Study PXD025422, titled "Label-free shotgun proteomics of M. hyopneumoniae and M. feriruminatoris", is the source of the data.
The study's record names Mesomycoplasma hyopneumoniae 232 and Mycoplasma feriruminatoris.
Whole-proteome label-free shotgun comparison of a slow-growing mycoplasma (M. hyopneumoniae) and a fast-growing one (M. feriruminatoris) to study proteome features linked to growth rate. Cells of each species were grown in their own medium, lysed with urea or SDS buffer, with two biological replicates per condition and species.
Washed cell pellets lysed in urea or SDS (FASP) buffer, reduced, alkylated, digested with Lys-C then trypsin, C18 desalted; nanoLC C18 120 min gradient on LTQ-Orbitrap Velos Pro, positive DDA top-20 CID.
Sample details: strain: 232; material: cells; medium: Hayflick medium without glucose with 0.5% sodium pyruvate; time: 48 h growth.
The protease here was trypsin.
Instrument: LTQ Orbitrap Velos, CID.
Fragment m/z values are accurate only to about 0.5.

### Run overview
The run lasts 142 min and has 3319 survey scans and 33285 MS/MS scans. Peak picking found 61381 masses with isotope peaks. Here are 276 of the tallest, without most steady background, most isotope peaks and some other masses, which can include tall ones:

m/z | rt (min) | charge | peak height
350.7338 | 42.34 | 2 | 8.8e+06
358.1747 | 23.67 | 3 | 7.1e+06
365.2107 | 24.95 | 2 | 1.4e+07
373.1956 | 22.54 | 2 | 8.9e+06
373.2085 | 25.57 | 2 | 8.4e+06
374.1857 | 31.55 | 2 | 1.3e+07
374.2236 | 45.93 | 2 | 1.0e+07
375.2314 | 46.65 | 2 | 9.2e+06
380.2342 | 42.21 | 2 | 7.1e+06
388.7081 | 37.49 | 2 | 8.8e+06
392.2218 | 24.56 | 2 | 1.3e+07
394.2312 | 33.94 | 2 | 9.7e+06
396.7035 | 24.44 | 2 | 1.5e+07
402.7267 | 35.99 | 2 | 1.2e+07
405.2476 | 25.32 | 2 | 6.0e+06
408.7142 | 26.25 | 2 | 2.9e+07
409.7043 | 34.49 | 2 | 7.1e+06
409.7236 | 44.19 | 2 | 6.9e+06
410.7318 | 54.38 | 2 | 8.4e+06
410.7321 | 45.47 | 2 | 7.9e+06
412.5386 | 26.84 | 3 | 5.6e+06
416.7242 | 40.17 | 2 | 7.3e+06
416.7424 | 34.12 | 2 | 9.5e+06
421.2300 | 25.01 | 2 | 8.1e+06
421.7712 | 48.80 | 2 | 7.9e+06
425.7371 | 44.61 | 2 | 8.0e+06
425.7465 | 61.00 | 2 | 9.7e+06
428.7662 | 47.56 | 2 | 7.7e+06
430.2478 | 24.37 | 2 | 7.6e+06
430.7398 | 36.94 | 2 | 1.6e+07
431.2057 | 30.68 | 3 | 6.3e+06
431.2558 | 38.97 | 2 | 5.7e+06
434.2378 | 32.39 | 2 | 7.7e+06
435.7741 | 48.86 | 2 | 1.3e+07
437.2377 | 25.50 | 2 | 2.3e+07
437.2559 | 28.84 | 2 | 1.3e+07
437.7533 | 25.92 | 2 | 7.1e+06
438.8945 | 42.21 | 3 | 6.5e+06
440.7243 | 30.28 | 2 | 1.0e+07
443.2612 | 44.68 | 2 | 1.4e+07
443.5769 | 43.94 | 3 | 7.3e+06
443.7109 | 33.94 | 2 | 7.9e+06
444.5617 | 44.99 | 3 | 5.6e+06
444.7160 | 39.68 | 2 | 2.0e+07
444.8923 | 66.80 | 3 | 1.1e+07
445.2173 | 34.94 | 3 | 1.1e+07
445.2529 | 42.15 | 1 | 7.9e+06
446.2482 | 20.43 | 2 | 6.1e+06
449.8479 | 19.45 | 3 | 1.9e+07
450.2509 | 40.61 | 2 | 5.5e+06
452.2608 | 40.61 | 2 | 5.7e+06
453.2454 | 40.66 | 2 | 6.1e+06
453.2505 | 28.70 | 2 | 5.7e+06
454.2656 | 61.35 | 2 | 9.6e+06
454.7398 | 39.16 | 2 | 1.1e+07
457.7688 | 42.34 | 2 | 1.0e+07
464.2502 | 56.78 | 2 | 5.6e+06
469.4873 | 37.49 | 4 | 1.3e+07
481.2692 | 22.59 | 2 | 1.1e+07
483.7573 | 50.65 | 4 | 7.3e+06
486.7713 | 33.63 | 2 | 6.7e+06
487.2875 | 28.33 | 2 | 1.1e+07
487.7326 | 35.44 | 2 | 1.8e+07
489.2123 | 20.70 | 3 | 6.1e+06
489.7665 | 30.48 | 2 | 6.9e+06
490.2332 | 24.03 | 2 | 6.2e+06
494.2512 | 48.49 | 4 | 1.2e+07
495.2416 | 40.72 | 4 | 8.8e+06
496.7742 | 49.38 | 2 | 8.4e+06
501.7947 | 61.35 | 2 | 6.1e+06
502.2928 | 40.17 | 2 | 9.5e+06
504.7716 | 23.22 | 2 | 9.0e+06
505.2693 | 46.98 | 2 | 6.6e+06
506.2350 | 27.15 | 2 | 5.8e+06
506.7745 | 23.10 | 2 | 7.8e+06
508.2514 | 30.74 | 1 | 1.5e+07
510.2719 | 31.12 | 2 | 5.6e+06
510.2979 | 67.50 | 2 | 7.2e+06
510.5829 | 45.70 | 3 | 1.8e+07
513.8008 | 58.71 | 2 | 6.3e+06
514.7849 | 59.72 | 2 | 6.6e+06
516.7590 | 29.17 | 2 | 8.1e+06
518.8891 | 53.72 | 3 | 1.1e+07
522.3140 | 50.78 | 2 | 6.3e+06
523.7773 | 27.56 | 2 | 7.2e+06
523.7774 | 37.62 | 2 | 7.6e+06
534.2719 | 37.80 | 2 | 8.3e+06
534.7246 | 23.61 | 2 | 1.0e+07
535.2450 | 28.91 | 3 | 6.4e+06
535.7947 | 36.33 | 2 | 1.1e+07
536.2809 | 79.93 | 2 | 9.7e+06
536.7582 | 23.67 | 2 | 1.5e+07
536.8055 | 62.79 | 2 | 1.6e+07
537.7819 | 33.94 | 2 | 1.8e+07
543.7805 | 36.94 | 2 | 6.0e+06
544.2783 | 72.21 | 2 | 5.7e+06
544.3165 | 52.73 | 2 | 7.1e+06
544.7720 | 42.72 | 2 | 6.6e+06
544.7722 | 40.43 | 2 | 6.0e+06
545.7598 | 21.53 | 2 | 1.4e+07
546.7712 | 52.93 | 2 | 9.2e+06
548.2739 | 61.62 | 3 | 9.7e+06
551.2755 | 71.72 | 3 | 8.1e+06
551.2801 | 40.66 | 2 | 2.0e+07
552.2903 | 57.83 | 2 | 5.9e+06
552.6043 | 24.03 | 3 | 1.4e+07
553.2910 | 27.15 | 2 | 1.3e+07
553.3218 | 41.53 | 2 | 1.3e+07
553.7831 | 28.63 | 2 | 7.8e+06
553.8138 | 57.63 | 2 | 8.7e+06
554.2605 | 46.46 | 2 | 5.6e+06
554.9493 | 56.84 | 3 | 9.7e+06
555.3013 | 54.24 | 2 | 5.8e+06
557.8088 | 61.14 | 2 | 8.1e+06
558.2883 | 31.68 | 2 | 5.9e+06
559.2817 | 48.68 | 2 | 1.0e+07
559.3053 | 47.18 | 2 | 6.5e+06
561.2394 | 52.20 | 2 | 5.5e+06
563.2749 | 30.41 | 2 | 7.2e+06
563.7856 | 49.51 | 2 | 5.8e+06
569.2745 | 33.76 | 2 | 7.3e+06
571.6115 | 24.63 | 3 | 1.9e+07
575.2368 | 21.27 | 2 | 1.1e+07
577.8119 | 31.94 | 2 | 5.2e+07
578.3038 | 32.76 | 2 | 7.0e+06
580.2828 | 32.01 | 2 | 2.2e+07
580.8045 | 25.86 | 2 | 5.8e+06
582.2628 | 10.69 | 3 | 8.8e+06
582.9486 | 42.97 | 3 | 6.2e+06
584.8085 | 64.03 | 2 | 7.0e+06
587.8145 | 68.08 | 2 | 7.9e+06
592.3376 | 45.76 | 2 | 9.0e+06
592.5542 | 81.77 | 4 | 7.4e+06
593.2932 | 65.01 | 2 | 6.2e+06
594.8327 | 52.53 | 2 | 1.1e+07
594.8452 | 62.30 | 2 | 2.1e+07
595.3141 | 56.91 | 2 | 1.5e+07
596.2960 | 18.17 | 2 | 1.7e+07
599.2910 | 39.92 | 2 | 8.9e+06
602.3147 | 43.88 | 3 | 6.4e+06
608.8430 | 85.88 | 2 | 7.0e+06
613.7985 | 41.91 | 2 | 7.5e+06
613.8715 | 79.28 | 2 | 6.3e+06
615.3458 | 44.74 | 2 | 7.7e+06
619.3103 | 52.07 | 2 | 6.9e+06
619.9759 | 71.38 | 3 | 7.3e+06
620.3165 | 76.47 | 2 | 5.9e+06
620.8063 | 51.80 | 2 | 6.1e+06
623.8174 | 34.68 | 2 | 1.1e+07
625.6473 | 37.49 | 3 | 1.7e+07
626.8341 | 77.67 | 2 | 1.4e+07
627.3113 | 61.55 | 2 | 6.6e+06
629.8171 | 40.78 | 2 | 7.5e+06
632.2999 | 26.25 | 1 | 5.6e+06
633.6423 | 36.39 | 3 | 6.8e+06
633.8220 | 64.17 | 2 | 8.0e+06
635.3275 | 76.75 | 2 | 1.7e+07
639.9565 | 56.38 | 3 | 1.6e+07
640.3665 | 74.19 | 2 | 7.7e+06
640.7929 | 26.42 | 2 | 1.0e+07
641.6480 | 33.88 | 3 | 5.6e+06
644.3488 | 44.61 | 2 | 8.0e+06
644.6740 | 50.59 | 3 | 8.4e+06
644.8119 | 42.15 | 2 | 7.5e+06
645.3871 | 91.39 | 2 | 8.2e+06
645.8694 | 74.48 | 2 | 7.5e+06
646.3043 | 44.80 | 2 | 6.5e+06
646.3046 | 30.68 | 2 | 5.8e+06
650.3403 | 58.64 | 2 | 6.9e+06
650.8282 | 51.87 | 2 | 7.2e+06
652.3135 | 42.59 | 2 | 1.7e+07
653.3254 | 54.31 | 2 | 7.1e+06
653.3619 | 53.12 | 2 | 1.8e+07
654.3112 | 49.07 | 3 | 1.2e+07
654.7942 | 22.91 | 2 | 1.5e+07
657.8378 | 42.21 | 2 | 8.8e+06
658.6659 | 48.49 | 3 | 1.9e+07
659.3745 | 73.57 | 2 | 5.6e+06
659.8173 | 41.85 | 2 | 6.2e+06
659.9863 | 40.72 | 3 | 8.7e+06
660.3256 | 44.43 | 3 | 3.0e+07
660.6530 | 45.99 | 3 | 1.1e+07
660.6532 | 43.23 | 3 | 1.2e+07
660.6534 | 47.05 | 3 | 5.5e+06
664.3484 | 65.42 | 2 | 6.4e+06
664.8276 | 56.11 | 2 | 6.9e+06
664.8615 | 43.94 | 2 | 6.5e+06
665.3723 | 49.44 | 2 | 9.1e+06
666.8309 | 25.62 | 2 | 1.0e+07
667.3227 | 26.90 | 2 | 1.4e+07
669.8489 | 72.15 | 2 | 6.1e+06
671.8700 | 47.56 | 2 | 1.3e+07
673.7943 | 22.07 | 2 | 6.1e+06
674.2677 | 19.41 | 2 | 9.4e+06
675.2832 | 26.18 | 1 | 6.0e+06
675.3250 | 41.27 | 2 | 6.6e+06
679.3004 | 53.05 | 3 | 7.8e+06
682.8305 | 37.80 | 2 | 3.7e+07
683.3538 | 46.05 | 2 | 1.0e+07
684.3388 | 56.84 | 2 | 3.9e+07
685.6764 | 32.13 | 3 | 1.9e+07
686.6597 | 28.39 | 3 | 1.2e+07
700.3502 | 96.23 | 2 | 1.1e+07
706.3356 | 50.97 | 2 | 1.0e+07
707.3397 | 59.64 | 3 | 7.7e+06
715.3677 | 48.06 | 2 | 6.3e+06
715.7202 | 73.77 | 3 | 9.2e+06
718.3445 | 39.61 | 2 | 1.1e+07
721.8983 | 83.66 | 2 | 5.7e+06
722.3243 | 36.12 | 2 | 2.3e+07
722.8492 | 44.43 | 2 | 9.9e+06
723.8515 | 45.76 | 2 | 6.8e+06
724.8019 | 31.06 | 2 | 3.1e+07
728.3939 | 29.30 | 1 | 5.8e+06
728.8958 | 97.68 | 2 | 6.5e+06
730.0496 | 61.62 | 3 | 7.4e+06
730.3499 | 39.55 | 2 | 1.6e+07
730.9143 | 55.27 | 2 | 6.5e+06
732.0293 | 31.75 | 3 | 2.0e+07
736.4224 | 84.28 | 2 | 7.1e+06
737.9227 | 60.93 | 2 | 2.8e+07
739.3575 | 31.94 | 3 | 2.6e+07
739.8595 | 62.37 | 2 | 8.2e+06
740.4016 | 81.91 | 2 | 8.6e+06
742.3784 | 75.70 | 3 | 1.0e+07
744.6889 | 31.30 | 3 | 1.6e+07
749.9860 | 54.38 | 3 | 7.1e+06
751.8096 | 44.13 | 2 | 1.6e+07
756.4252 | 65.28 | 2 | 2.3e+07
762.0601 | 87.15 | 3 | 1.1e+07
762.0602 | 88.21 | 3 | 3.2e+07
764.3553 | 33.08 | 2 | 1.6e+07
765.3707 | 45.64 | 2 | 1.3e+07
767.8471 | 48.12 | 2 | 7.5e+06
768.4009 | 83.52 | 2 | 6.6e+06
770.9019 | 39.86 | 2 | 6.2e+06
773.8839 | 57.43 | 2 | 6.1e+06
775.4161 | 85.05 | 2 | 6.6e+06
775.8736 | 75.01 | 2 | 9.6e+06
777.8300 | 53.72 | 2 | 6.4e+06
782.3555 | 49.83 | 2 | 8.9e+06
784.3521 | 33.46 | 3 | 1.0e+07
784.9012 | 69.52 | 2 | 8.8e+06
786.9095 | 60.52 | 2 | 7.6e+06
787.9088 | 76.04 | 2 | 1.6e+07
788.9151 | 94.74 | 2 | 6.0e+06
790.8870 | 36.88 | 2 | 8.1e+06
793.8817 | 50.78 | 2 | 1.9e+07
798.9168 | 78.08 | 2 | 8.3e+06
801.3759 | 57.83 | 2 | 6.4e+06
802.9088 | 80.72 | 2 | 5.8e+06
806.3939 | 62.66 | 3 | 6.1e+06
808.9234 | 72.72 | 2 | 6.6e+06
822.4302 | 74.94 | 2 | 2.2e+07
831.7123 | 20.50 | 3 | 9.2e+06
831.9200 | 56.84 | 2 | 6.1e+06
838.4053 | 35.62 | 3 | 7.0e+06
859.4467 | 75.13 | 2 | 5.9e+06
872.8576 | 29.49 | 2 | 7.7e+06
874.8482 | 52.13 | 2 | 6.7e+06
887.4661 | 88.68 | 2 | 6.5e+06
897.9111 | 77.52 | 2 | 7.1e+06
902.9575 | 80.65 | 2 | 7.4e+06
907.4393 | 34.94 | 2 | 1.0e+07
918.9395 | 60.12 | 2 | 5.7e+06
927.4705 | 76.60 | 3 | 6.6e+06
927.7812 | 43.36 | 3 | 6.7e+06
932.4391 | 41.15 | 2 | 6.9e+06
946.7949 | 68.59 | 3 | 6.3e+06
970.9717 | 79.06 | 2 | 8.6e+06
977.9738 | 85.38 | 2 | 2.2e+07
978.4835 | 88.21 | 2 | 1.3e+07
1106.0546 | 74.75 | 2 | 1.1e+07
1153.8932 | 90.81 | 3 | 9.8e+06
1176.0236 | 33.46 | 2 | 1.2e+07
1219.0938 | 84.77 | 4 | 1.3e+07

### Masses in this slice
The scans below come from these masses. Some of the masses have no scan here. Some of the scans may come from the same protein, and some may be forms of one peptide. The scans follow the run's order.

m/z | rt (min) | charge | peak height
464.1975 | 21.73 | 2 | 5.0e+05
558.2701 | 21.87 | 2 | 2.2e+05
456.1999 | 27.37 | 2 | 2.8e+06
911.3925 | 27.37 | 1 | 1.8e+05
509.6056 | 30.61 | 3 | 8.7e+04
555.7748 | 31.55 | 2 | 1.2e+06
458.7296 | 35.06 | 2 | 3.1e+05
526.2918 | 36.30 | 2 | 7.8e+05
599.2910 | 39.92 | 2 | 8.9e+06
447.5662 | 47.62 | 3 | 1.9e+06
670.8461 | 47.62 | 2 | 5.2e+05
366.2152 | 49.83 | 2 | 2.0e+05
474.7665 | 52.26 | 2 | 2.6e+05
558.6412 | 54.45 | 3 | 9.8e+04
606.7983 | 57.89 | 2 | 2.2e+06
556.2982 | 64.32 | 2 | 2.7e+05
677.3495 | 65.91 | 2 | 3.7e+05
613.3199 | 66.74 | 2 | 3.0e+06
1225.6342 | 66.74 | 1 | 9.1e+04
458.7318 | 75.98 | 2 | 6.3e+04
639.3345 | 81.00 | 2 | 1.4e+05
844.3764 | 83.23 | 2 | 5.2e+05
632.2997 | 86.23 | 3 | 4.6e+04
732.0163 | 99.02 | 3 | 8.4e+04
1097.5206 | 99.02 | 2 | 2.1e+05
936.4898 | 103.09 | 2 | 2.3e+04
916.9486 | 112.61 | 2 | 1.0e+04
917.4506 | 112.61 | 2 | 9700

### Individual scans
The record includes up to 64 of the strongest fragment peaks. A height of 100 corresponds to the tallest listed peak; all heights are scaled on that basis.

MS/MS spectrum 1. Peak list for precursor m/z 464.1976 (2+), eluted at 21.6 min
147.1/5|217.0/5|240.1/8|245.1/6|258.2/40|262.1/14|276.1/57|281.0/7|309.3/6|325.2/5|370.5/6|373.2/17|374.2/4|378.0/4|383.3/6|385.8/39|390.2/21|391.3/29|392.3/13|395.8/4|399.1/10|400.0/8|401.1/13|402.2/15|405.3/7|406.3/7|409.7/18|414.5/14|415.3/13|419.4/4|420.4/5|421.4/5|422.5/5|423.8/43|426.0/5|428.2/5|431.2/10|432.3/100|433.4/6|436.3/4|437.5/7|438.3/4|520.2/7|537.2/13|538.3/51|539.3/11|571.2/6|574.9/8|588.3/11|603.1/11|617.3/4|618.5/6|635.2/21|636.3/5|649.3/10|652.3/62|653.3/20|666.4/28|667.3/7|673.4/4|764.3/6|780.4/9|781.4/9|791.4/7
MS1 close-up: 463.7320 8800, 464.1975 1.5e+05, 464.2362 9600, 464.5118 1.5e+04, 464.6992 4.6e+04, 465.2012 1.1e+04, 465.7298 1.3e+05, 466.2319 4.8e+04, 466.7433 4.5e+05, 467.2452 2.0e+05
Labelled peaks:
b5: 652.3
y2: 276.1
y4: 538.3
y2-H2O: 258.2
y3: 391.3
y5: 666.4
b3: 390.2
b5-NH3: 635.2
b5 isotope: 653.3
y3-H2O or b3-NH3: 373.2
b2: 262.1
b4: 537.2
y4 isotope: 539.3
y5-NH3: 649.3
y6: 780.4
b6: 781.4
y5 isotope: 667.3
b6-NH3: 764.3
b2-NH3: 245.1
b5-NH3 isotope: 636.3
y1: 147.1
Sequences that fit:
1) M[+15.9949]NQFDEK (0.99)
Source protein: PB1 domain-containing protein (mhp683, Q5ZZM4, Mesomycoplasma hyopneumoniae)

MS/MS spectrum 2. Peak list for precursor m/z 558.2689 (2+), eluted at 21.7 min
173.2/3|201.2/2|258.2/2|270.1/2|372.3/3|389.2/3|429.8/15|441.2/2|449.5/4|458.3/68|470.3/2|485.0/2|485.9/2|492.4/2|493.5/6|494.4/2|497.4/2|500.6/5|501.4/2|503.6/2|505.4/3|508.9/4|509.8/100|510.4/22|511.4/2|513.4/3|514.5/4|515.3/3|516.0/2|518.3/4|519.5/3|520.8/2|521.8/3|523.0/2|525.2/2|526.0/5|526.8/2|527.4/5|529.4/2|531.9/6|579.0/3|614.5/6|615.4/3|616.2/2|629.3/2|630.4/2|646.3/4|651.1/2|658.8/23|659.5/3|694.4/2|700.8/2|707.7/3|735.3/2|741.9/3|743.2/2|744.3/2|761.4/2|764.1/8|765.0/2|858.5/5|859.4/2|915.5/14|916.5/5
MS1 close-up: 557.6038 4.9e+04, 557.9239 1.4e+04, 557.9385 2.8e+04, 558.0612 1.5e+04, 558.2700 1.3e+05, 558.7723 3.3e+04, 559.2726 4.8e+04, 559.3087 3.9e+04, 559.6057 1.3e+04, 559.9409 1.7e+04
Labelled peaks:
y8 2+: 458.3
y7 2+: 429.8
y8: 915.5
y7: 858.5
y8 isotope: 916.5
y5: 646.3
y4: 518.3
y3: 389.2
a2: 173.2
b2: 201.2
y7 isotope: 859.4
Sequences that fit:
1) SLGPDQENQK (0.99)
Source protein: Methionine aminopeptidase (map, Q601J3, Mesomycoplasma hyopneumoniae)

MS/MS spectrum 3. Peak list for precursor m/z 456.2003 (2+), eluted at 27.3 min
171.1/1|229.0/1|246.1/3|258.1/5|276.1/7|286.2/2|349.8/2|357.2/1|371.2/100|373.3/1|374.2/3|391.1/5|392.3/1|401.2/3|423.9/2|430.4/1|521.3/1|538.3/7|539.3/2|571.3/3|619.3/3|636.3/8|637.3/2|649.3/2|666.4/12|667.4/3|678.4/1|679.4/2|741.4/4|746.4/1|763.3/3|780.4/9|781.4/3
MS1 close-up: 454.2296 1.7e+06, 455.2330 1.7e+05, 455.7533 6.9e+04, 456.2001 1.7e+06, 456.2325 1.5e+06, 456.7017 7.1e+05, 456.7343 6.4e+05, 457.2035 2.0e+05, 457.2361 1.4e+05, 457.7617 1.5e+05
Relative to scan 1, this peptide measures about 15.99 Da lighter. Shared peaks include scan 1's y2, y3, y4, y5 and y6. Moved by the same mass: that scan's b2 to 246.1, b5 to 636.3.
Labelled peaks:
y5: 666.4
y6: 780.4
b5: 636.3
y2: 276.1
y4: 538.3
y3: 391.1
y2-H2O: 258.1
b2: 246.1
b5-NH3: 619.3
y6 isotope: 781.4
y5 isotope: 667.4
y6-NH3: 763.3
b5 isotope: 637.3
y4 isotope: 539.3
y3 isotope: 392.3
b3-NH3: 357.2
Sequences that fit:
1) MNQFDEK (0.99)
Source protein: PB1 domain-containing protein (mhp683, Q5ZZM4, Mesomycoplasma hyopneumoniae)

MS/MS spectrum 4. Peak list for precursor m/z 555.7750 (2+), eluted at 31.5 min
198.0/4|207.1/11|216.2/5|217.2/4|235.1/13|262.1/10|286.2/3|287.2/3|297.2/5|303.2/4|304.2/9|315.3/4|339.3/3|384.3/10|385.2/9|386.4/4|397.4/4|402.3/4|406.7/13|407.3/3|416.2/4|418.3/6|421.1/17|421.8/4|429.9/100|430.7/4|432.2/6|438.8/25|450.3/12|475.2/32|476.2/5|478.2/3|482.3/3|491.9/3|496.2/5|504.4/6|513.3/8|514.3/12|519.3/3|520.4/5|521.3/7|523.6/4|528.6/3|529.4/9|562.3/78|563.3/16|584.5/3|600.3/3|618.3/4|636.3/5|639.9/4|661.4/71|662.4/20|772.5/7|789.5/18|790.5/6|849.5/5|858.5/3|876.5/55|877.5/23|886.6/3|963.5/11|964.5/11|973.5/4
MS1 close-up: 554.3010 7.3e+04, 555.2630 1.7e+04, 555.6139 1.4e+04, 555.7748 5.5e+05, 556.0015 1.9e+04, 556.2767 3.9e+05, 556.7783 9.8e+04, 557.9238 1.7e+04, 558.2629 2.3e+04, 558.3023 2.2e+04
Labelled peaks:
y9-H2O 2+: 429.9
y6: 562.3
y7: 661.4
y9: 876.5
y5: 475.2
y9 2+: 438.8
y9 isotope: 877.5
y7 isotope: 662.4
y8: 789.5
y6 isotope: 563.3
b2: 235.1
b4: 450.3
y10: 963.5
b10: 964.5
a2: 207.1
y2: 262.1
b3-H2O: 304.2
a5: 521.3
y4: 418.3
b4-H2O: 432.2
y8 isotope: 790.5
y5 isotope: 476.2
b9: 849.5
b6: 636.3
b6-H2O: 618.3
y9-H2O: 858.5
y10 2+: 482.3
Sequences that fit:
1) FSSQVSGGVDK (0.99)
Source protein: PB1 domain-containing protein (mhp683, Q5ZZM4, Mesomycoplasma hyopneumoniae)

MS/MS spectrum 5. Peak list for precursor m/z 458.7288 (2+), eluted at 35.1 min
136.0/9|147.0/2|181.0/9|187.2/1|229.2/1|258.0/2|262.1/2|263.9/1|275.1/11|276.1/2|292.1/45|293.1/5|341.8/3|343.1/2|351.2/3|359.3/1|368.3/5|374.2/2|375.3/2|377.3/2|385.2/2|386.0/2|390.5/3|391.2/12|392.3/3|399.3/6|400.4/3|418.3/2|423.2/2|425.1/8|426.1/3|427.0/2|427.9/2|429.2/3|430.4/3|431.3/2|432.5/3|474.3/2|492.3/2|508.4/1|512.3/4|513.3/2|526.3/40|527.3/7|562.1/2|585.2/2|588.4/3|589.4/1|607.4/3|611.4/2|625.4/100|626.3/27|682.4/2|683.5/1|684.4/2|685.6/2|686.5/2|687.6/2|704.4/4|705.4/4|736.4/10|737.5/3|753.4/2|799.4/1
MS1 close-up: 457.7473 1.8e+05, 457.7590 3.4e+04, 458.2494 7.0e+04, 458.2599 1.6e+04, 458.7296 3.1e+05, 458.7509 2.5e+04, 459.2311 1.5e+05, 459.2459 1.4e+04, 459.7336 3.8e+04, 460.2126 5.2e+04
Labelled peaks:
y5: 625.4
b2: 292.1
y4: 526.3
y5 isotope: 626.3
b3: 391.2
b2-NH3: 275.1
y6-NH3: 736.4
y3: 425.1
y4 isotope: 527.3
b3 isotope: 392.3
y3 isotope: 426.1
y6-NH3 isotope: 737.5
y6 2+: 377.3
y6: 753.4
Sequences that fit:
1) YQVTYSR (0.99)
Source protein: PB1 domain-containing protein (mhp683, Q5ZZM4, Mesomycoplasma hyopneumoniae)

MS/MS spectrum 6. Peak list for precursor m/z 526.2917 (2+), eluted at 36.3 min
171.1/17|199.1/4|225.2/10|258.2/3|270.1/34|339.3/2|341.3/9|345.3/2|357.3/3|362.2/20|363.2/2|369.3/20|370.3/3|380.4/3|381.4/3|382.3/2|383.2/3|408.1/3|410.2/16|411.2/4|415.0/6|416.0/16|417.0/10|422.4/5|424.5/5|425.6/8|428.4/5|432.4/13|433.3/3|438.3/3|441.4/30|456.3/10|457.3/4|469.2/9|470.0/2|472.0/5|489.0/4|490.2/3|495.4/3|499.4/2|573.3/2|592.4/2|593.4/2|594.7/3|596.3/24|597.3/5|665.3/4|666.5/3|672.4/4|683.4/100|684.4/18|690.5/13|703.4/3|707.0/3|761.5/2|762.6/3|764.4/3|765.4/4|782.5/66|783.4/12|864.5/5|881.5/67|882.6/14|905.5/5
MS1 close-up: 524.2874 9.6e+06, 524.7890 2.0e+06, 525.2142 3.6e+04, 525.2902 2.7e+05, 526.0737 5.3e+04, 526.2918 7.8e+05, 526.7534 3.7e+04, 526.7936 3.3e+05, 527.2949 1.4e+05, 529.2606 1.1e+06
Labelled peaks:
y6: 683.4
y8: 881.5
y7: 782.5
b3: 270.1
y8 2+: 441.4
y5: 596.3
b4: 369.3
y3: 362.2
y6 isotope: 684.4
b2: 171.1
y8 isotope: 882.6
y8-H2O 2+: 432.4
b7: 690.5
y7 isotope: 783.4
b5: 456.3
a4: 341.3
y8-NH3: 864.5
b9: 905.5
y5 isotope: 597.3
y6-H2O: 665.3
b7-H2O: 672.4
y7-NH3: 765.4
b5 isotope: 457.3
b5-H2O: 438.3
y7-H2O: 764.4
b4 isotope: 370.3
y2-NH3: 258.2
y3 isotope: 363.2
y3-NH3: 345.3
Sequences that fit:
1) AVVVSAYSQK (0.98)
Source protein: PB1 domain-containing protein (mhp683, Q5ZZM4, Mesomycoplasma hyopneumoniae)

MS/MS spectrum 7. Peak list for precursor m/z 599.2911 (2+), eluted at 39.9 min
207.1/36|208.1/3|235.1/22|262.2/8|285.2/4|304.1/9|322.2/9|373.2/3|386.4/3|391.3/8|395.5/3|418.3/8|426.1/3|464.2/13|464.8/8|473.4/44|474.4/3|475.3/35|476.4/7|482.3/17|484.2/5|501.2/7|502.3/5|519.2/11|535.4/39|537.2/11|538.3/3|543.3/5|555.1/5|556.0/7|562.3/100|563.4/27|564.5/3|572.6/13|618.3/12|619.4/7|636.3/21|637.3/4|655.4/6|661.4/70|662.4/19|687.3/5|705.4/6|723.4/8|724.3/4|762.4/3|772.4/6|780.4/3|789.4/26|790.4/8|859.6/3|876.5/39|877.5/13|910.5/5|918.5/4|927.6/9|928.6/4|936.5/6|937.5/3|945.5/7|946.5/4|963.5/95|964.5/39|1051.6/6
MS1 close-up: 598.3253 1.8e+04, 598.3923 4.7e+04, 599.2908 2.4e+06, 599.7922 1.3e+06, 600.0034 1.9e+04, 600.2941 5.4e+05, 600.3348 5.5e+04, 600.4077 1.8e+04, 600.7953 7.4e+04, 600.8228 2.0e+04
Against scan 4, the neutral mass is about 87.03 Da heavier. The peaks in common include scan 4's y4, y5, y6, y7, y8, y9, y10 and y10 2+. Shifted by that mass: scan 4's b2 to 322.2 (b3 here), b4 to 537.2 (b5 here), b6 to 723.4 (b7 here), b9 to 936.5 (b10 here), b10 to 1051.6 (b11 here).
Labelled peaks:
y6: 562.3
y10: 963.5
y7: 661.4
y10-H2O 2+: 473.4
y10 isotope: 964.5
y9: 876.5
a2: 207.1
y5: 475.3
y6 isotope: 563.4
y8: 789.4
b2: 235.1
b6: 636.3
y7 isotope: 662.4
y10 2+: 482.3
y9 isotope: 877.5
b6-H2O: 618.3
b5-H2O: 519.2
b5: 537.2
b3: 322.2
b3-H2O: 304.1
b7: 723.4
y2: 262.2
y4: 418.3
b4-H2O: 391.3
y8 isotope: 790.4
y5 isotope: 476.4
y10-H2O: 945.5
b7-H2O: 705.4
b11: 1051.6
b10: 936.5
y8-NH3: 772.4
b6 isotope: 637.3
b10-H2O: 918.5
b7 isotope: 724.3
b8-H2O: 762.4
b5 isotope: 538.3
b10 isotope: 937.5
b8: 780.4
Sequences that fit:
1) SFSSQVSGGVDK (0.99)
Source protein: PB1 domain-containing protein (mhp683, Q5ZZM4, Mesomycoplasma hyopneumoniae)

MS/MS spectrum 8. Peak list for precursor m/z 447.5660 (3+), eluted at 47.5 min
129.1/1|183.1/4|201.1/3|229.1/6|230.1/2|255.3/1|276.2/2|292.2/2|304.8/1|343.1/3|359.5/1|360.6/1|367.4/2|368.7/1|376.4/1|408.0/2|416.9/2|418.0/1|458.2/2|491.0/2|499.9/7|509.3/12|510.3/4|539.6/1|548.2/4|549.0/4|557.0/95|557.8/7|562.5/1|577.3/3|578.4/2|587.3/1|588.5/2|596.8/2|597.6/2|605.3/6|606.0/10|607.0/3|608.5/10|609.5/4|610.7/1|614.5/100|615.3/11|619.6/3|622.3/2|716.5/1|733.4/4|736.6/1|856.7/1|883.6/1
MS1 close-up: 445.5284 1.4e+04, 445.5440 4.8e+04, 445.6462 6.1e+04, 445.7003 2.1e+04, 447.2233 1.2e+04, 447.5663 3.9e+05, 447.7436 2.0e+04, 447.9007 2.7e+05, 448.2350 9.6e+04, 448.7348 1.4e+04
Labelled peaks:
y10 2+: 614.5
y9 2+: 557.0
y4: 509.3
y10-NH3 2+: 606.0
y5: 608.5
y8 2+: 499.9
b2: 229.1
b5: 605.3
y4 isotope: 510.3
b6: 733.4
y5 isotope: 609.5
a2: 201.1
b3: 343.1
b4: 458.2
Sequences that fit:
1) LDNDFQVAYKK (0.99)
Source protein: PB1 domain-containing protein (mhp683, Q5ZZM4, Mesomycoplasma hyopneumoniae)

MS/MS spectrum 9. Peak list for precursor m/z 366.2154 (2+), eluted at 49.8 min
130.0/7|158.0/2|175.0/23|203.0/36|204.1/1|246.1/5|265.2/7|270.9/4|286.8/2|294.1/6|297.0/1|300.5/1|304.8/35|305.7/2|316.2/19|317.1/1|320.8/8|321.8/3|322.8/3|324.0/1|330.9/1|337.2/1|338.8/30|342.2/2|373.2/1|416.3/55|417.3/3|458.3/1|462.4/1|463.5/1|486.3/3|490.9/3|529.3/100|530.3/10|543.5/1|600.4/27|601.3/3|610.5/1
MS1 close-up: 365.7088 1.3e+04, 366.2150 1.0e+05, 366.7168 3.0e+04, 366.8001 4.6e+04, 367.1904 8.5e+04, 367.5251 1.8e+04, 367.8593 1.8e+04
Labelled peaks:
y5: 529.3
y4: 416.3
b2: 203.0
y6: 600.4
a2 or y1: 175.0
b3: 316.2
y5 isotope: 530.3
y5 2+: 265.2
y2: 246.1
y4 isotope: 417.3
y6 isotope: 601.3
b5: 486.3
y1-NH3: 158.0
b4: 373.2
Sequences that fit:
1) MALGLAR (0.99)
Source protein: PB1 domain-containing protein (mhp683, Q5ZZM4, Mesomycoplasma hyopneumoniae)

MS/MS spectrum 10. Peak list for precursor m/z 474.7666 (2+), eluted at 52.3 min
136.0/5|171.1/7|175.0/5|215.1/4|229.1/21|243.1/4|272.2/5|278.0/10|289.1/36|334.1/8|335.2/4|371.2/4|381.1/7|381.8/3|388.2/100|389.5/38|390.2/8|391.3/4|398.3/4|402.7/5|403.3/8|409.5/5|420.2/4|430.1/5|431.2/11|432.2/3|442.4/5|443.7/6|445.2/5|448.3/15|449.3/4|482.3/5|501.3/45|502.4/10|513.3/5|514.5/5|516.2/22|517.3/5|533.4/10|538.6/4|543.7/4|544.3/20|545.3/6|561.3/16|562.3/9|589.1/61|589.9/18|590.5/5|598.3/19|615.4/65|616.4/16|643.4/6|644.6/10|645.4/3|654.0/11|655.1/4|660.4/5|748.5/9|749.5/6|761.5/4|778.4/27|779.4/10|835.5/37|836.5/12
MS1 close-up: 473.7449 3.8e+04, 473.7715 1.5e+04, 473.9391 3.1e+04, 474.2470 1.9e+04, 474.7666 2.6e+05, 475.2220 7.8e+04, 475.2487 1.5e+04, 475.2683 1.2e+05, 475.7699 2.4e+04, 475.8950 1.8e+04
Labelled peaks:
y3: 388.2
y5: 615.4
y4: 501.3
y6 2+: 389.5
y7: 835.5
y2: 289.1
y6: 778.4
b5-NH3: 544.3
y5-NH3: 598.3
y5 isotope: 616.4
b5: 561.3
b4: 448.3
y7 isotope: 836.5
b4-NH3: 431.2
y4 isotope: 502.4
a5: 533.4
y6 isotope: 779.4
b3: 334.1
b2: 171.1
b6-NH3: 643.4
b5-NH3 isotope: 545.3
y1: 175.0
y2-NH3: 272.2
b6: 660.4
a4: 420.2
b4 isotope: 449.3
y3-NH3: 371.2
y6-NH3: 761.5
b4-NH3 isotope: 432.2
Sequences that fit:
1) LGYNLVNR (0.99)
Source protein: PB1 domain-containing protein (mhp683, Q5ZZM4, Mesomycoplasma hyopneumoniae)

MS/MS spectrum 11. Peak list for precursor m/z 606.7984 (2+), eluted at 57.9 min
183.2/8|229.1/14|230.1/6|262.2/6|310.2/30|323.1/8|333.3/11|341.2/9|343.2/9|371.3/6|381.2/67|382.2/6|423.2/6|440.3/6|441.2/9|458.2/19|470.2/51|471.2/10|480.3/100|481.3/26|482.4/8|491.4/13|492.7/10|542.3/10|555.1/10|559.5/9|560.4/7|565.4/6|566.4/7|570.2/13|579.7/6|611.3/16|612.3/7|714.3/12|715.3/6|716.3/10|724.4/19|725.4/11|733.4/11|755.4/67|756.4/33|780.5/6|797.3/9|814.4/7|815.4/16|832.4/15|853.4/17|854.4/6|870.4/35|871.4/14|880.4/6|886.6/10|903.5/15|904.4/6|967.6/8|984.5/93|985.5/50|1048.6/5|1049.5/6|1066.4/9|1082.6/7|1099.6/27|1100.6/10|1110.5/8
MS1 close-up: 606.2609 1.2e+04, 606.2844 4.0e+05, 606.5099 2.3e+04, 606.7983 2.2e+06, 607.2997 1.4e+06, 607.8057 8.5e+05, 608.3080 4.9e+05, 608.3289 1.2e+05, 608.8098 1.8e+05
Relative to scan 8, the neutral mass is about 128.09 Da lighter. Shared peaks include scan 8's b2, b3, b4 and b6. Moved by the same mass, divided by the ion's charge: that scan's y4 to 381.2 (y3 here), y5 to 480.3 (y4 here), y9 2+ to 492.7 (y8 2+ here).
Labelled peaks:
y4: 480.3
y8: 984.5
y3: 381.2
y6: 755.4
y8 isotope: 985.5
y7: 870.4
y6 isotope: 756.4
y2: 310.2
y9: 1099.6
y4 isotope: 481.3
b4: 458.2
y7-NH3: 853.4
b7-NH3: 815.4
b8: 903.5
b7: 832.4
b2: 229.1
y7 isotope: 871.4
b6: 733.4
y8 2+: 492.7
y9 isotope: 1100.6
b6-NH3: 716.3
b3: 343.2
b9: 1066.4
b4-NH3: 441.2
b7-H2O: 814.4
y9-NH3: 1082.6
b8 isotope: 904.4
y3 isotope: 382.2
b4-H2O: 440.3
y7-NH3 isotope: 854.4
b9-NH3: 1049.5
b9-H2O: 1048.6
Sequences that fit:
1) LDNDFQVAYK (0.99)
Source protein: PB1 domain-containing protein (mhp683, Q5ZZM4, Mesomycoplasma hyopneumoniae)

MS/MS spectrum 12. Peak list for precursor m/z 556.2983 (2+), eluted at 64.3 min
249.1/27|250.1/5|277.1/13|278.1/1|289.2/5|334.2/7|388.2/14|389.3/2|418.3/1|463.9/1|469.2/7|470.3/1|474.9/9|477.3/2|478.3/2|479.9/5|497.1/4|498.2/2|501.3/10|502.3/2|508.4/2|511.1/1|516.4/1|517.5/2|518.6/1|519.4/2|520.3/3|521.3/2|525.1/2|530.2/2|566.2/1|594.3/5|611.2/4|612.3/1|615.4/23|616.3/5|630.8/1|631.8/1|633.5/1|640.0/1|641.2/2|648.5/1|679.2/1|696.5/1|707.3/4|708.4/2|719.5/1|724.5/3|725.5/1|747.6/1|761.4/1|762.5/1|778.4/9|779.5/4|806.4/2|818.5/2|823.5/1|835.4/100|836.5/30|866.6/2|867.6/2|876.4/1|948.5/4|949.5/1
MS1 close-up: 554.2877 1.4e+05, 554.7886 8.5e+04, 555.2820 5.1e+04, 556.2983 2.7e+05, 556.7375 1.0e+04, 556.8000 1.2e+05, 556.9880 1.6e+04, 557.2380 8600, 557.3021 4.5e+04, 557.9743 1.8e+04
Compared with scan 10, the neutral mass is about 163.06 Da heavier. Recurring here: scan 10's y2, y3, y4, y5, y6 and y7. Shifted by that mass: scan 10's b2 to 334.2 (b3 here), b3 to 497.1 (b4 here), b4 to 611.2 (b5 here), b5 to 724.5 (b6 here).
Labelled peaks:
y7: 835.4
y7 isotope: 836.5
a2: 249.1
y5: 615.4
y3: 388.2
b2: 277.1
y4: 501.3
y6: 778.4
y8 2+: 474.9
a4: 469.2
b3: 334.2
y2: 289.2
y5 isotope: 616.3
b5-NH3: 594.3
b4: 497.1
b5: 611.2
y6 isotope: 779.5
b6-NH3: 707.3
y8: 948.5
b6: 724.5
y3 isotope: 389.3
y4 isotope: 502.3
b6-NH3 isotope: 708.4
b5 isotope: 612.3
b6 isotope: 725.5
y8 isotope: 949.5
Sequences that fit:
1) YLGYNLVNR (0.99)
Source protein: PB1 domain-containing protein (mhp683, Q5ZZM4, Mesomycoplasma hyopneumoniae)

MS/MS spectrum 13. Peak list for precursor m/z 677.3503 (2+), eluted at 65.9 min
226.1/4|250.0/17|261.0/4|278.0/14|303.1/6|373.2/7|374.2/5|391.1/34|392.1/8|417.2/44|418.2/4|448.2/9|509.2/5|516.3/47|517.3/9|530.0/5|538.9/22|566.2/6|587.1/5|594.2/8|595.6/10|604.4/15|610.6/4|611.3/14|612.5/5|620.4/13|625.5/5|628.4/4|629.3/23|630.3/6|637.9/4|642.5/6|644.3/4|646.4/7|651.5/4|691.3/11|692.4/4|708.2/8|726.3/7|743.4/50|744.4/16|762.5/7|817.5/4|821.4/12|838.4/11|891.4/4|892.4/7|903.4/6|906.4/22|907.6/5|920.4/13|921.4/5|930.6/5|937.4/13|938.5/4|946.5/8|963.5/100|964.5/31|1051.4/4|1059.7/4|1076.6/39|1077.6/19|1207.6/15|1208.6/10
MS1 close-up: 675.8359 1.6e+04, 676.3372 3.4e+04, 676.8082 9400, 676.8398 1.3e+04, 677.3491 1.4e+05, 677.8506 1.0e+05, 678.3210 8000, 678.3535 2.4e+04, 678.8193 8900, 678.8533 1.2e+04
Labelled peaks:
y8: 963.5
y6: 743.4
y4: 516.3
y3: 417.2
y9: 1076.6
b3: 391.1
y8 isotope: 964.5
y5: 629.3
y9 2+: 538.9
y7: 906.4
y9 isotope: 1077.6
a2: 250.0
y6 isotope: 744.4
b10: 1207.6
b10 2+: 604.4
b2: 278.0
b5: 611.3
y10 2+: 620.4
b8-NH3: 920.4
b8: 937.4
b7-NH3: 821.4
b7: 838.4
b10 isotope: 1208.6
y4 isotope: 517.3
b4: 448.2
y8-NH3: 946.5
b3 isotope: 392.1
b6-NH3: 708.2
b5-NH3: 594.2
b3-H2O: 373.2
y6-NH3: 726.3
y2: 303.1
y5 isotope: 630.3
b5 isotope: 612.5
y7 isotope: 907.6
b8-NH3 isotope: 921.4
y3 isotope: 418.2
b8 isotope: 938.5
b9: 1051.4
b2-NH3: 261.0
Sequences that fit:
1) NYLGYNLVNRQ (0.99)
Source protein: PB1 domain-containing protein (mhp683, Q5ZZM4, Mesomycoplasma hyopneumoniae)

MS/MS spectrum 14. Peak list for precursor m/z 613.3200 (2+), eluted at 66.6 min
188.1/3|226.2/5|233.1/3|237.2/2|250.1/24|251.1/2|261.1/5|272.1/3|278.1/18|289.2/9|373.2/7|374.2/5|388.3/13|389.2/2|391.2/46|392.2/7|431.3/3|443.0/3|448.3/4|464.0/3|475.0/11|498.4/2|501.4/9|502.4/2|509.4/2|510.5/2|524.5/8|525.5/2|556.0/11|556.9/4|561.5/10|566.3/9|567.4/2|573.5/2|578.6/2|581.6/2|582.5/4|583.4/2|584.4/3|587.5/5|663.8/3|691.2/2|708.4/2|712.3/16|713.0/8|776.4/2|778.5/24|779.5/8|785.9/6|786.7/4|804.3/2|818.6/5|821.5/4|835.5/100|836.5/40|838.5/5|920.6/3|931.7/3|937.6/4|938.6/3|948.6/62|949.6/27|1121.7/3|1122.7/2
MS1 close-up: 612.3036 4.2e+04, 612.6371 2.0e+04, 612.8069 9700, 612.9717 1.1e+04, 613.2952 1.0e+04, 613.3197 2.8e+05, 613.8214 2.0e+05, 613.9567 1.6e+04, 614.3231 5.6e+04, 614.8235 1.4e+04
Relative to scan 12, this peptide measures about 114.04 Da heavier. The peaks in common include that scan's y2, y3, y4, y6, y7, y8 and y8 2+. Shifted by that mass: scan 12's b2 to 391.2 (b3 here), b3 to 448.3 (b4 here), b6 to 838.5 (b7 here).
Labelled peaks:
y7: 835.5
y8: 948.6
b3: 391.2
y7 isotope: 836.5
y8 isotope: 949.6
a2: 250.1
y6: 778.5
b2: 278.1
y3: 388.3
y8 2+: 475.0
y4: 501.4
y2: 289.2
y6 isotope: 779.5
b3-H2O: 373.2
b3 isotope: 392.2
b7: 838.5
b2-NH3: 261.1
b4: 448.3
b7-NH3: 821.5
b8: 937.6
b4-NH3: 431.3
b8-NH3: 920.6
b8 isotope: 938.6
y2-NH3: 272.1
y4 isotope: 502.4
b6-NH3: 708.4
y3 isotope: 389.2
Sequences that fit:
1) NYLGYNLVNR (0.99)
Source protein: PB1 domain-containing protein (mhp683, Q5ZZM4, Mesomycoplasma hyopneumoniae)

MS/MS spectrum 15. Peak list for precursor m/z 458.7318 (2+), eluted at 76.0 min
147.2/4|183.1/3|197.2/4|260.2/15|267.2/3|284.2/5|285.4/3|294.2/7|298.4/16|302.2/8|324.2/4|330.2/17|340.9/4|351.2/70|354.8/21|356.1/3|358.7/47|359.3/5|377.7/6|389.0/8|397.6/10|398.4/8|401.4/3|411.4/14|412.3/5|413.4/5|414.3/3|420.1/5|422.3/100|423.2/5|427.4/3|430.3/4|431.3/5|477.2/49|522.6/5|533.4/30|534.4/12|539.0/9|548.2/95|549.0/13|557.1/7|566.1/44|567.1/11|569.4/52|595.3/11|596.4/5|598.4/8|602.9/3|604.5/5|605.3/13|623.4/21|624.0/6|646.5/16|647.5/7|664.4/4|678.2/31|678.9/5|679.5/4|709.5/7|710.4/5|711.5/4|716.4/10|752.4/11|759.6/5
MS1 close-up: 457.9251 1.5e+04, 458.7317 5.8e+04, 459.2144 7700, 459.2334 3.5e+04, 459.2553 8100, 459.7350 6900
Labelled peaks:
y4: 422.3
y3: 351.2
y5: 569.4
b4-H2O: 477.2
y6 2+: 358.7
b6: 623.4
b3-H2O: 330.2
b6-H2O: 605.3
a6: 595.3
b7-H2O: 752.4
y6: 716.4
y2: 294.2
y4 isotope: 423.2
y1: 147.2
b2-H2O: 183.1
Sequences that fit:
1) EAFFAGFK (0.95)
Source protein: Methionine aminopeptidase (map, Q601J3, Mesomycoplasma hyopneumoniae)

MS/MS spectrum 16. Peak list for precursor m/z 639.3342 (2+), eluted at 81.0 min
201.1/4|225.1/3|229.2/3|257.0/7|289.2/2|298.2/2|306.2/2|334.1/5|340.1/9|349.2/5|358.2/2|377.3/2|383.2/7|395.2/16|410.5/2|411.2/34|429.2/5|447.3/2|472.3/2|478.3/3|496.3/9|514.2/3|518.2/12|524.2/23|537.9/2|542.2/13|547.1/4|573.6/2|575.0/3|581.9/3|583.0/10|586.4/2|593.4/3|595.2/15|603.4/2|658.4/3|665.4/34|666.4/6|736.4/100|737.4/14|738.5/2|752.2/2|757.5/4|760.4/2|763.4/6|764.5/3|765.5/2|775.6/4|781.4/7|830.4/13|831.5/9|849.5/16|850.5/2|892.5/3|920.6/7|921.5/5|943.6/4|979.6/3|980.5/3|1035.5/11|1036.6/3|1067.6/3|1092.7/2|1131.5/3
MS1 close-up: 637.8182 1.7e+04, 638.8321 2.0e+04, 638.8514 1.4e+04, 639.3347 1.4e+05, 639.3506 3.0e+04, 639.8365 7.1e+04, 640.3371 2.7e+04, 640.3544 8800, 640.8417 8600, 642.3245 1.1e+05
Labelled peaks:
y6: 736.4
y5: 665.4
b4-H2O: 411.2
b5-H2O: 524.2
y7: 849.5
b6-H2O: 595.2
y6 isotope: 737.4
b5: 542.2
y4: 518.2
y9: 1035.5
b3-H2O: 340.1
y8: 920.6
y5 isotope: 666.4
b4: 429.2
y8 isotope: 921.5
b10: 1131.5
a5: 514.2
y9 isotope: 1036.6
b2-H2O: 225.1
y7 isotope: 850.5
b7: 760.4
b3: 358.2
Sequences that fit:
1) ELDAIAFEEIK (0.99)
Source protein: Methionine aminopeptidase (map, Q601J3, Mesomycoplasma hyopneumoniae)

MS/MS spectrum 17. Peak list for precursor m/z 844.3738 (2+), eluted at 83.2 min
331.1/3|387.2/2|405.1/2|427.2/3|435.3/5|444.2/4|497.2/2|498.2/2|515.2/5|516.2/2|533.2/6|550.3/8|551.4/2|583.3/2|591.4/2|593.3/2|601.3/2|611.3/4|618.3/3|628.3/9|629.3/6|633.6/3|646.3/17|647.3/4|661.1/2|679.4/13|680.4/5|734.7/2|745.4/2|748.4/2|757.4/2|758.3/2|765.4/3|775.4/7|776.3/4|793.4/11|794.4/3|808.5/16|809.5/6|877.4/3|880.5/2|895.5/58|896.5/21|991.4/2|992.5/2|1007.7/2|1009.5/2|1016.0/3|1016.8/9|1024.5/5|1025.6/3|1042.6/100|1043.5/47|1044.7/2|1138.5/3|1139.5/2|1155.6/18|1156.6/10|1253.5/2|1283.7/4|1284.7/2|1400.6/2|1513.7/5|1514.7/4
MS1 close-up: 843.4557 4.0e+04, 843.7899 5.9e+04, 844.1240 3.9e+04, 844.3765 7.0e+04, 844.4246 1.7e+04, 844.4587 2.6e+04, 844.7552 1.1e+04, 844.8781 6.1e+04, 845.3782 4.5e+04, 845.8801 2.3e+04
Labelled peaks:
y8: 1042.6
y7: 895.5
y8 isotope: 1043.5
y7 isotope: 896.5
y9: 1155.6
b6: 646.3
y6: 808.5
y5: 679.4
b7: 793.4
y9 isotope: 1156.6
b6-H2O: 628.3
y4: 550.3
b7-H2O: 775.4
y6 isotope: 809.5
b5: 533.2
y3: 435.3
y5 isotope: 680.4
b5-H2O: 515.2
b13: 1513.7
y8-H2O: 1024.5
y10: 1283.7
b6 isotope: 647.3
b13 isotope: 1514.7
b10: 1138.5
y7-H2O: 877.4
b7 isotope: 794.4
a6: 618.3
a7: 765.4
b9: 1009.5
b4-H2O: 387.2
b8: 880.5
b11: 1253.5
b4: 405.1
b9-H2O: 991.4
y4 isotope: 551.4
b12: 1400.6
y10 isotope: 1284.7
b10 isotope: 1139.5
Sequences that fit:
1) SDSDQIFSEEDFIR (0.99)
Source protein: PB1 domain-containing protein (mhp683, Q5ZZM4, Mesomycoplasma hyopneumoniae)

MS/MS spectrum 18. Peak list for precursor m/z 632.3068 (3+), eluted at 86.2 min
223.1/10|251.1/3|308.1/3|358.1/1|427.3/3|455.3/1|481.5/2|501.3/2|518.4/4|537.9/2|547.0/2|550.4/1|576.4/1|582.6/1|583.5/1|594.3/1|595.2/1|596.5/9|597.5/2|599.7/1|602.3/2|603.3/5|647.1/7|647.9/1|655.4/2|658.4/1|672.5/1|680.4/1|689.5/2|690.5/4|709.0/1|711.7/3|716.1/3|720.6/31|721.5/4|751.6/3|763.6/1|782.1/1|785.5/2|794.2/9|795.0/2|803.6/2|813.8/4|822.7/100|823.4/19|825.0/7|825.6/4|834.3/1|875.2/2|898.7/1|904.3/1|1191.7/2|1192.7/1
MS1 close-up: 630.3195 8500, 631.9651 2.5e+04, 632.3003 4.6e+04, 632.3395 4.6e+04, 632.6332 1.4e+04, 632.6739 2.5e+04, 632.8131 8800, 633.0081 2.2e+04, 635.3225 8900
Labelled peaks:
y15 2+: 822.7
y13 2+: 720.6
a2: 223.1
y11 2+: 596.5
y14 2+: 794.2
y12 2+: 647.1
b3: 308.1
b2: 251.1
a4: 427.3
b9 2+: 547.0
Sequences that fit:
1) SYGFFTPYEFSGHGIGK at M+1 (0.90)
Source protein: Methionine aminopeptidase (map, Q601J3, Mesomycoplasma hyopneumoniae)

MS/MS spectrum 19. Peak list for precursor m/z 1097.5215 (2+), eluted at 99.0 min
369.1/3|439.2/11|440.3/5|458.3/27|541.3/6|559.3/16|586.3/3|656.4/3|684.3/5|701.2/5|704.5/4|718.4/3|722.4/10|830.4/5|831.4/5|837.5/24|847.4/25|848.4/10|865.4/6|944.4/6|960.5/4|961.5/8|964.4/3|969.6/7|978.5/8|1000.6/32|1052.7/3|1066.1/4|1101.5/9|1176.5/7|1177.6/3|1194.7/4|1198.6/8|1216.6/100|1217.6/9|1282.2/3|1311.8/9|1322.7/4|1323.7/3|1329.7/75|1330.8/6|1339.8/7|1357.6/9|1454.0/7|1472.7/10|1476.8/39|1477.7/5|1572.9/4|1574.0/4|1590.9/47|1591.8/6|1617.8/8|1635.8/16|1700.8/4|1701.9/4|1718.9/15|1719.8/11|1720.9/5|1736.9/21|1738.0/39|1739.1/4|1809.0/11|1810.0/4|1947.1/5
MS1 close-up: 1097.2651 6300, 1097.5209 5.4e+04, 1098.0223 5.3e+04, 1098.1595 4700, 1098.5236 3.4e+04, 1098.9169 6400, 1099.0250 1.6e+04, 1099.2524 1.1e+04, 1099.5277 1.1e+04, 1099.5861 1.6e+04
Labelled peaks:
y10: 1216.6
y11: 1329.7
y13: 1590.9
y12: 1476.8
y14: 1738.0
y8: 1000.6
y4: 458.3
b8-H2O: 847.4
y7: 837.5
b15: 1736.9
y5: 559.3
b14: 1635.8
b15-H2O: 1718.9
y15: 1809.0
b5-H2O: 439.2
y6: 722.4
b13: 1472.7
b12: 1357.6
y9: 1101.5
y10 isotope: 1217.6
y11-H2O: 1311.8
y10-H2O: 1198.6
b9-NH3: 961.5
b9: 978.5
b14-H2O: 1617.8
b11-H2O: 1176.5
b12-H2O: 1339.8
y11 isotope: 1330.8
y13 isotope: 1591.8
b8: 865.4
b7-NH3: 701.2
b17: 1947.1
y12 isotope: 1477.7
b9-H2O: 960.5
y6-H2O: 704.5
y14 isotope: 1739.1
b11: 1194.7
y13-H2O: 1572.9
y13-H2O isotope: 1574.0
y15 isotope: 1810.0
b4-NH3: 369.1
b6-H2O: 586.3
b7: 718.4
y11-H2O 2+: 656.4
Sequences that fit:
1) EAANAFNFLDTYDYTPITK (0.99)
Source protein: PB1 domain-containing protein (mhp683, Q5ZZM4, Mesomycoplasma hyopneumoniae)

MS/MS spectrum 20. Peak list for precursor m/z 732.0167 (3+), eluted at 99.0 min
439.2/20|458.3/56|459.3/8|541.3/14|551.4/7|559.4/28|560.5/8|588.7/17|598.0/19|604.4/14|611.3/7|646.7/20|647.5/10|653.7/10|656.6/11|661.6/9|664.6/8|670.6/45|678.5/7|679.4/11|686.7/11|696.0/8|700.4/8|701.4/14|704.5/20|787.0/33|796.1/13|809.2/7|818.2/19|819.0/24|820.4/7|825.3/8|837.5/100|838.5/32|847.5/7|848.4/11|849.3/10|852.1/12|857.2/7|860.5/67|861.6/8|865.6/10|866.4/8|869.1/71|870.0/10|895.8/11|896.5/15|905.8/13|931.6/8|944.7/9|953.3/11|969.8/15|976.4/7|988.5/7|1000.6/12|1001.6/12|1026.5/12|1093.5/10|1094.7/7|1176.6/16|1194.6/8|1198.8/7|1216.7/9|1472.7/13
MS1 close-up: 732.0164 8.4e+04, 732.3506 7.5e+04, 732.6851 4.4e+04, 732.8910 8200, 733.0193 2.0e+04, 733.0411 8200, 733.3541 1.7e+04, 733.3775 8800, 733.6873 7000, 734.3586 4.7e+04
The same neutral mass as scan 19, in a different charge state and at about the same time. Recurring here: scan 19's b8, b11, b13, y4, y5, y7, y8 and y10.
Labelled peaks:
y7: 837.5
b15 2+: 869.1
y4: 458.3
b12-H2O 2+: 670.6
y13-H2O 2+: 787.0
y7 isotope: 838.5
y5: 559.4
y6-H2O: 704.5
b5-H2O: 439.2
b11 2+: 598.0
y5-H2O: 541.3
b7-NH3: 701.4
b6: 604.4
b13: 1472.7
y13 2+: 796.1
y8: 1000.6
b8-NH3: 848.4
b12 2+: 679.4
b8: 865.6
b10: 1093.5
y10: 1216.7
b11: 1194.6
y4 isotope: 459.3
y5 isotope: 560.5
b7-H2O: 700.4
b8 isotope: 866.4
y9 2+: 551.4
y17-H2O 2+: 988.5
y7-NH3: 820.4
b10 isotope: 1094.7
b8-H2O: 847.5
Sequences that fit:
1) EAANAFNFLDTYDYTPITK (0.99)
Source protein: PB1 domain-containing protein (mhp683, Q5ZZM4, Mesomycoplasma hyopneumoniae)

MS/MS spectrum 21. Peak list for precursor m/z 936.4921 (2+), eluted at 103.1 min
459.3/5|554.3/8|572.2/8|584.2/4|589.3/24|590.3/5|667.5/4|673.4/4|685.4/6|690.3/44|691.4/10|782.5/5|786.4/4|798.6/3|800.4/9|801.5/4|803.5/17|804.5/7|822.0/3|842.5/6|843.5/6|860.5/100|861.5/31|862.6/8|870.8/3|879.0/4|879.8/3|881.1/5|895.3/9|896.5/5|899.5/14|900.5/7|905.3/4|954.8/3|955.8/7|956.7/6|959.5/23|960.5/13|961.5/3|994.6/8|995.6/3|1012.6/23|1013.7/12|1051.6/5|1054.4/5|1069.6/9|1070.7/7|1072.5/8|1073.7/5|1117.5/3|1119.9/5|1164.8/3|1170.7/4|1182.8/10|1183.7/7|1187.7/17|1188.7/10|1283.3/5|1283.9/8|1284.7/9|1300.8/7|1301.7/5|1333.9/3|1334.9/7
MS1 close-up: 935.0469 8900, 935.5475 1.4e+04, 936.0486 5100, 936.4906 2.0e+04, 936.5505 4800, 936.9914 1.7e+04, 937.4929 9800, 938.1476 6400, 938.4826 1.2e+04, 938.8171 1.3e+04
Labelled peaks:
y8: 860.5
y6: 690.3
y8 isotope: 861.5
y5: 589.3
y9: 959.5
b9: 1012.6
y7: 803.5
y11: 1187.7
y9 isotope: 960.5
b9 isotope: 1013.7
y6 isotope: 691.4
b11: 1182.8
y11 isotope: 1188.7
b10: 1069.6
b7: 800.4
b5 or y5-NH3: 572.2
b5-H2O: 554.3
y10: 1072.5
b9-H2O: 994.6
y12: 1300.8
y7 isotope: 804.5
b11 isotope: 1183.7
b10 isotope: 1070.7
y8-NH3: 843.5
b6: 685.4
y8-H2O: 842.5
b4: 459.3
y12 isotope: 1301.7
b10-H2O: 1051.6
y5 isotope: 590.3
y10 isotope: 1073.7
b7-H2O: 782.5
b6-H2O: 667.5
y7-NH3: 786.4
y6-NH3: 673.4
y11-NH3: 1170.7
b7 isotope: 801.5
b9-H2O isotope: 995.6
b11-H2O: 1164.8
Sequences that fit:
1) EITDIIDLVGLTGNENR (0.99)
Source protein: Spermidine/putrescine import ATP-binding protein PotA (potA, Q5ZZZ7, Mesomycoplasma hyopneumoniae)

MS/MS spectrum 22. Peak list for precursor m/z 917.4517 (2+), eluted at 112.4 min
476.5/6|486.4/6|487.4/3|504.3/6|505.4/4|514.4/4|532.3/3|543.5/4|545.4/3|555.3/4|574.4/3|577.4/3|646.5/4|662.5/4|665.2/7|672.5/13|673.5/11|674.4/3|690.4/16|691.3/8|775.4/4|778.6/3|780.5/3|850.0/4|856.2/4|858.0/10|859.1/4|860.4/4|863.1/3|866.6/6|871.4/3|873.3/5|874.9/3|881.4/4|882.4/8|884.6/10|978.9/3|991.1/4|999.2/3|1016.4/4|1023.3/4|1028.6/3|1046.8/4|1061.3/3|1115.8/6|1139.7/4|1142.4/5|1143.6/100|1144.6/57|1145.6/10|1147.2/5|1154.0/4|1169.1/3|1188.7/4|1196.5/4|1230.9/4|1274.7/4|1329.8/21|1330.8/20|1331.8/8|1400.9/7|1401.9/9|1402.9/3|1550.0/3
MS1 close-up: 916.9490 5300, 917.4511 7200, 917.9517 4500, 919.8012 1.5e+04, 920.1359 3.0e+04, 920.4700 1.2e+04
Labelled peaks:
y9: 1143.6
y9 isotope: 1144.6
y10: 1329.8
y10 isotope: 1330.8
b6: 690.4
b6-H2O: 672.5
y5: 673.5
b6 isotope: 691.3
y14 2+: 866.6
b5-H2O: 486.4
b5: 504.3
a6: 662.5
y8-H2O: 1028.6
y5 isotope: 674.4
Sequences that fit:
1) TALFAWPEPFSFYEK at M+1 (0.90)
Source protein: peptide chain release factor N(5)-glutamine methyltransferase (hemK, Q601G0, Mesomycoplasma hyopneumoniae)

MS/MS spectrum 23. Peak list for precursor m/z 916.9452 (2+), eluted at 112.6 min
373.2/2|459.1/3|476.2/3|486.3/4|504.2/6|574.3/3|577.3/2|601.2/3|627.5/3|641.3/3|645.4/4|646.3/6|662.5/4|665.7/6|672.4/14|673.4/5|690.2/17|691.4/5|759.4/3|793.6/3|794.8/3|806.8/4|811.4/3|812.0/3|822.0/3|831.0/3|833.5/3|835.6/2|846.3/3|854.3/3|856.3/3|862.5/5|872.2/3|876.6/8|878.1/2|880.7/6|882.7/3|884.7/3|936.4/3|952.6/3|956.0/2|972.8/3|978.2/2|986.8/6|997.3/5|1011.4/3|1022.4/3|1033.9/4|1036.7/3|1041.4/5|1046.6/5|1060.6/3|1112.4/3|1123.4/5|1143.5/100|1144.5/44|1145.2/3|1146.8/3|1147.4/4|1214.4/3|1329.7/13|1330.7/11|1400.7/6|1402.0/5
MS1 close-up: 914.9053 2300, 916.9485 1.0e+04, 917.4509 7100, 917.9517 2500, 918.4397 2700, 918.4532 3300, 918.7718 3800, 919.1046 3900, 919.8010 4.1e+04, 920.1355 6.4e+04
Labelled peaks:
y9: 1143.5
y9 isotope: 1144.5
b6: 690.2
b6-H2O: 672.4
y10: 1329.7
y10 isotope: 1330.7
y11: 1400.7
y8: 1046.6
b6 isotope: 691.4
b5-H2O: 486.3
a6: 662.5
y13 2+: 831.0
Sequences that fit:
1) TALFAWPEPFSFYEK (0.90)
Source protein: peptide chain release factor N(5)-glutamine methyltransferase (hemK, Q601G0, Mesomycoplasma hyopneumoniae)

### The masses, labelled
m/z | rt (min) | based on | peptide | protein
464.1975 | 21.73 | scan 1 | M[+15.9949]NQFDEK | mhp683
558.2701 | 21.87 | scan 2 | SLGPDQENQK | map
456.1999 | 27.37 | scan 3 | MNQFDEK | mhp683
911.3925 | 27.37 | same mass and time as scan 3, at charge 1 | MNQFDEK | mhp683
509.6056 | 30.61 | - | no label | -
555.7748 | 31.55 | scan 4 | FSSQVSGGVDK | mhp683
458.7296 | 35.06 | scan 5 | YQVTYSR | mhp683
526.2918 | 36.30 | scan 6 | AVVVSAYSQK | mhp683
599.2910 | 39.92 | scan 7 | SFSSQVSGGVDK | mhp683
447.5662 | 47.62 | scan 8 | LDNDFQVAYKK | mhp683
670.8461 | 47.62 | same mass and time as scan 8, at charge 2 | LDNDFQVAYKK | mhp683
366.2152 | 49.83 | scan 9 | MALGLAR | mhp683
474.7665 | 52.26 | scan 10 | LGYNLVNR | mhp683
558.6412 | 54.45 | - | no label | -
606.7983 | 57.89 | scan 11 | LDNDFQVAYK | mhp683
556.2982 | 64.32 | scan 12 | YLGYNLVNR | mhp683
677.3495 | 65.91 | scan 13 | NYLGYNLVNRQ | mhp683
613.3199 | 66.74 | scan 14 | NYLGYNLVNR | mhp683
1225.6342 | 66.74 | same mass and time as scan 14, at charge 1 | NYLGYNLVNR | mhp683
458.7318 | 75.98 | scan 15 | EAFFAGFK | map
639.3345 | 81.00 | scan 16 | ELDAIAFEEIK | map
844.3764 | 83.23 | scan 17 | SDSDQIFSEEDFIR | mhp683
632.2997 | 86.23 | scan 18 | SYGFFTPYEFSGHGIGK at M+1 | map
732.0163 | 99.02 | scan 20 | EAANAFNFLDTYDYTPITK | mhp683
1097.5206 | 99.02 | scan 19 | EAANAFNFLDTYDYTPITK | mhp683
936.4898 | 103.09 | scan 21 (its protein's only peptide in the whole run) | EITDIIDLVGLTGNENR | potA (rests on one peptide)
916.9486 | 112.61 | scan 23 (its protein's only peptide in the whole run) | TALFAWPEPFSFYEK | hemK (rests on one peptide)
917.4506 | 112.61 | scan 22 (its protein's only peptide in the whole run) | TALFAWPEPFSFYEK at M+1 | hemK (rests on one peptide)

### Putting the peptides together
- Scans 1, 3, 4, 5, 6, 7, 8, 9, 10, 11, 12, 13, 14, 17, 19 and 20: 14 peptides of PB1 domain-containing protein (mhp683, Q5ZZM4, Mesomycoplasma hyopneumoniae). These scans cover residues 1-7, 44-55, 63-76, 94-119, 140-156, 206-216 and 231-241 of its 1194 residues.
- Scans 2, 15, 16 and 18: 4 peptides of Methionine aminopeptidase (map, Q601J3, Mesomycoplasma hyopneumoniae). These scans cover residues 39-49, 111-120, 127-134 and 155-171 of its 250 residues.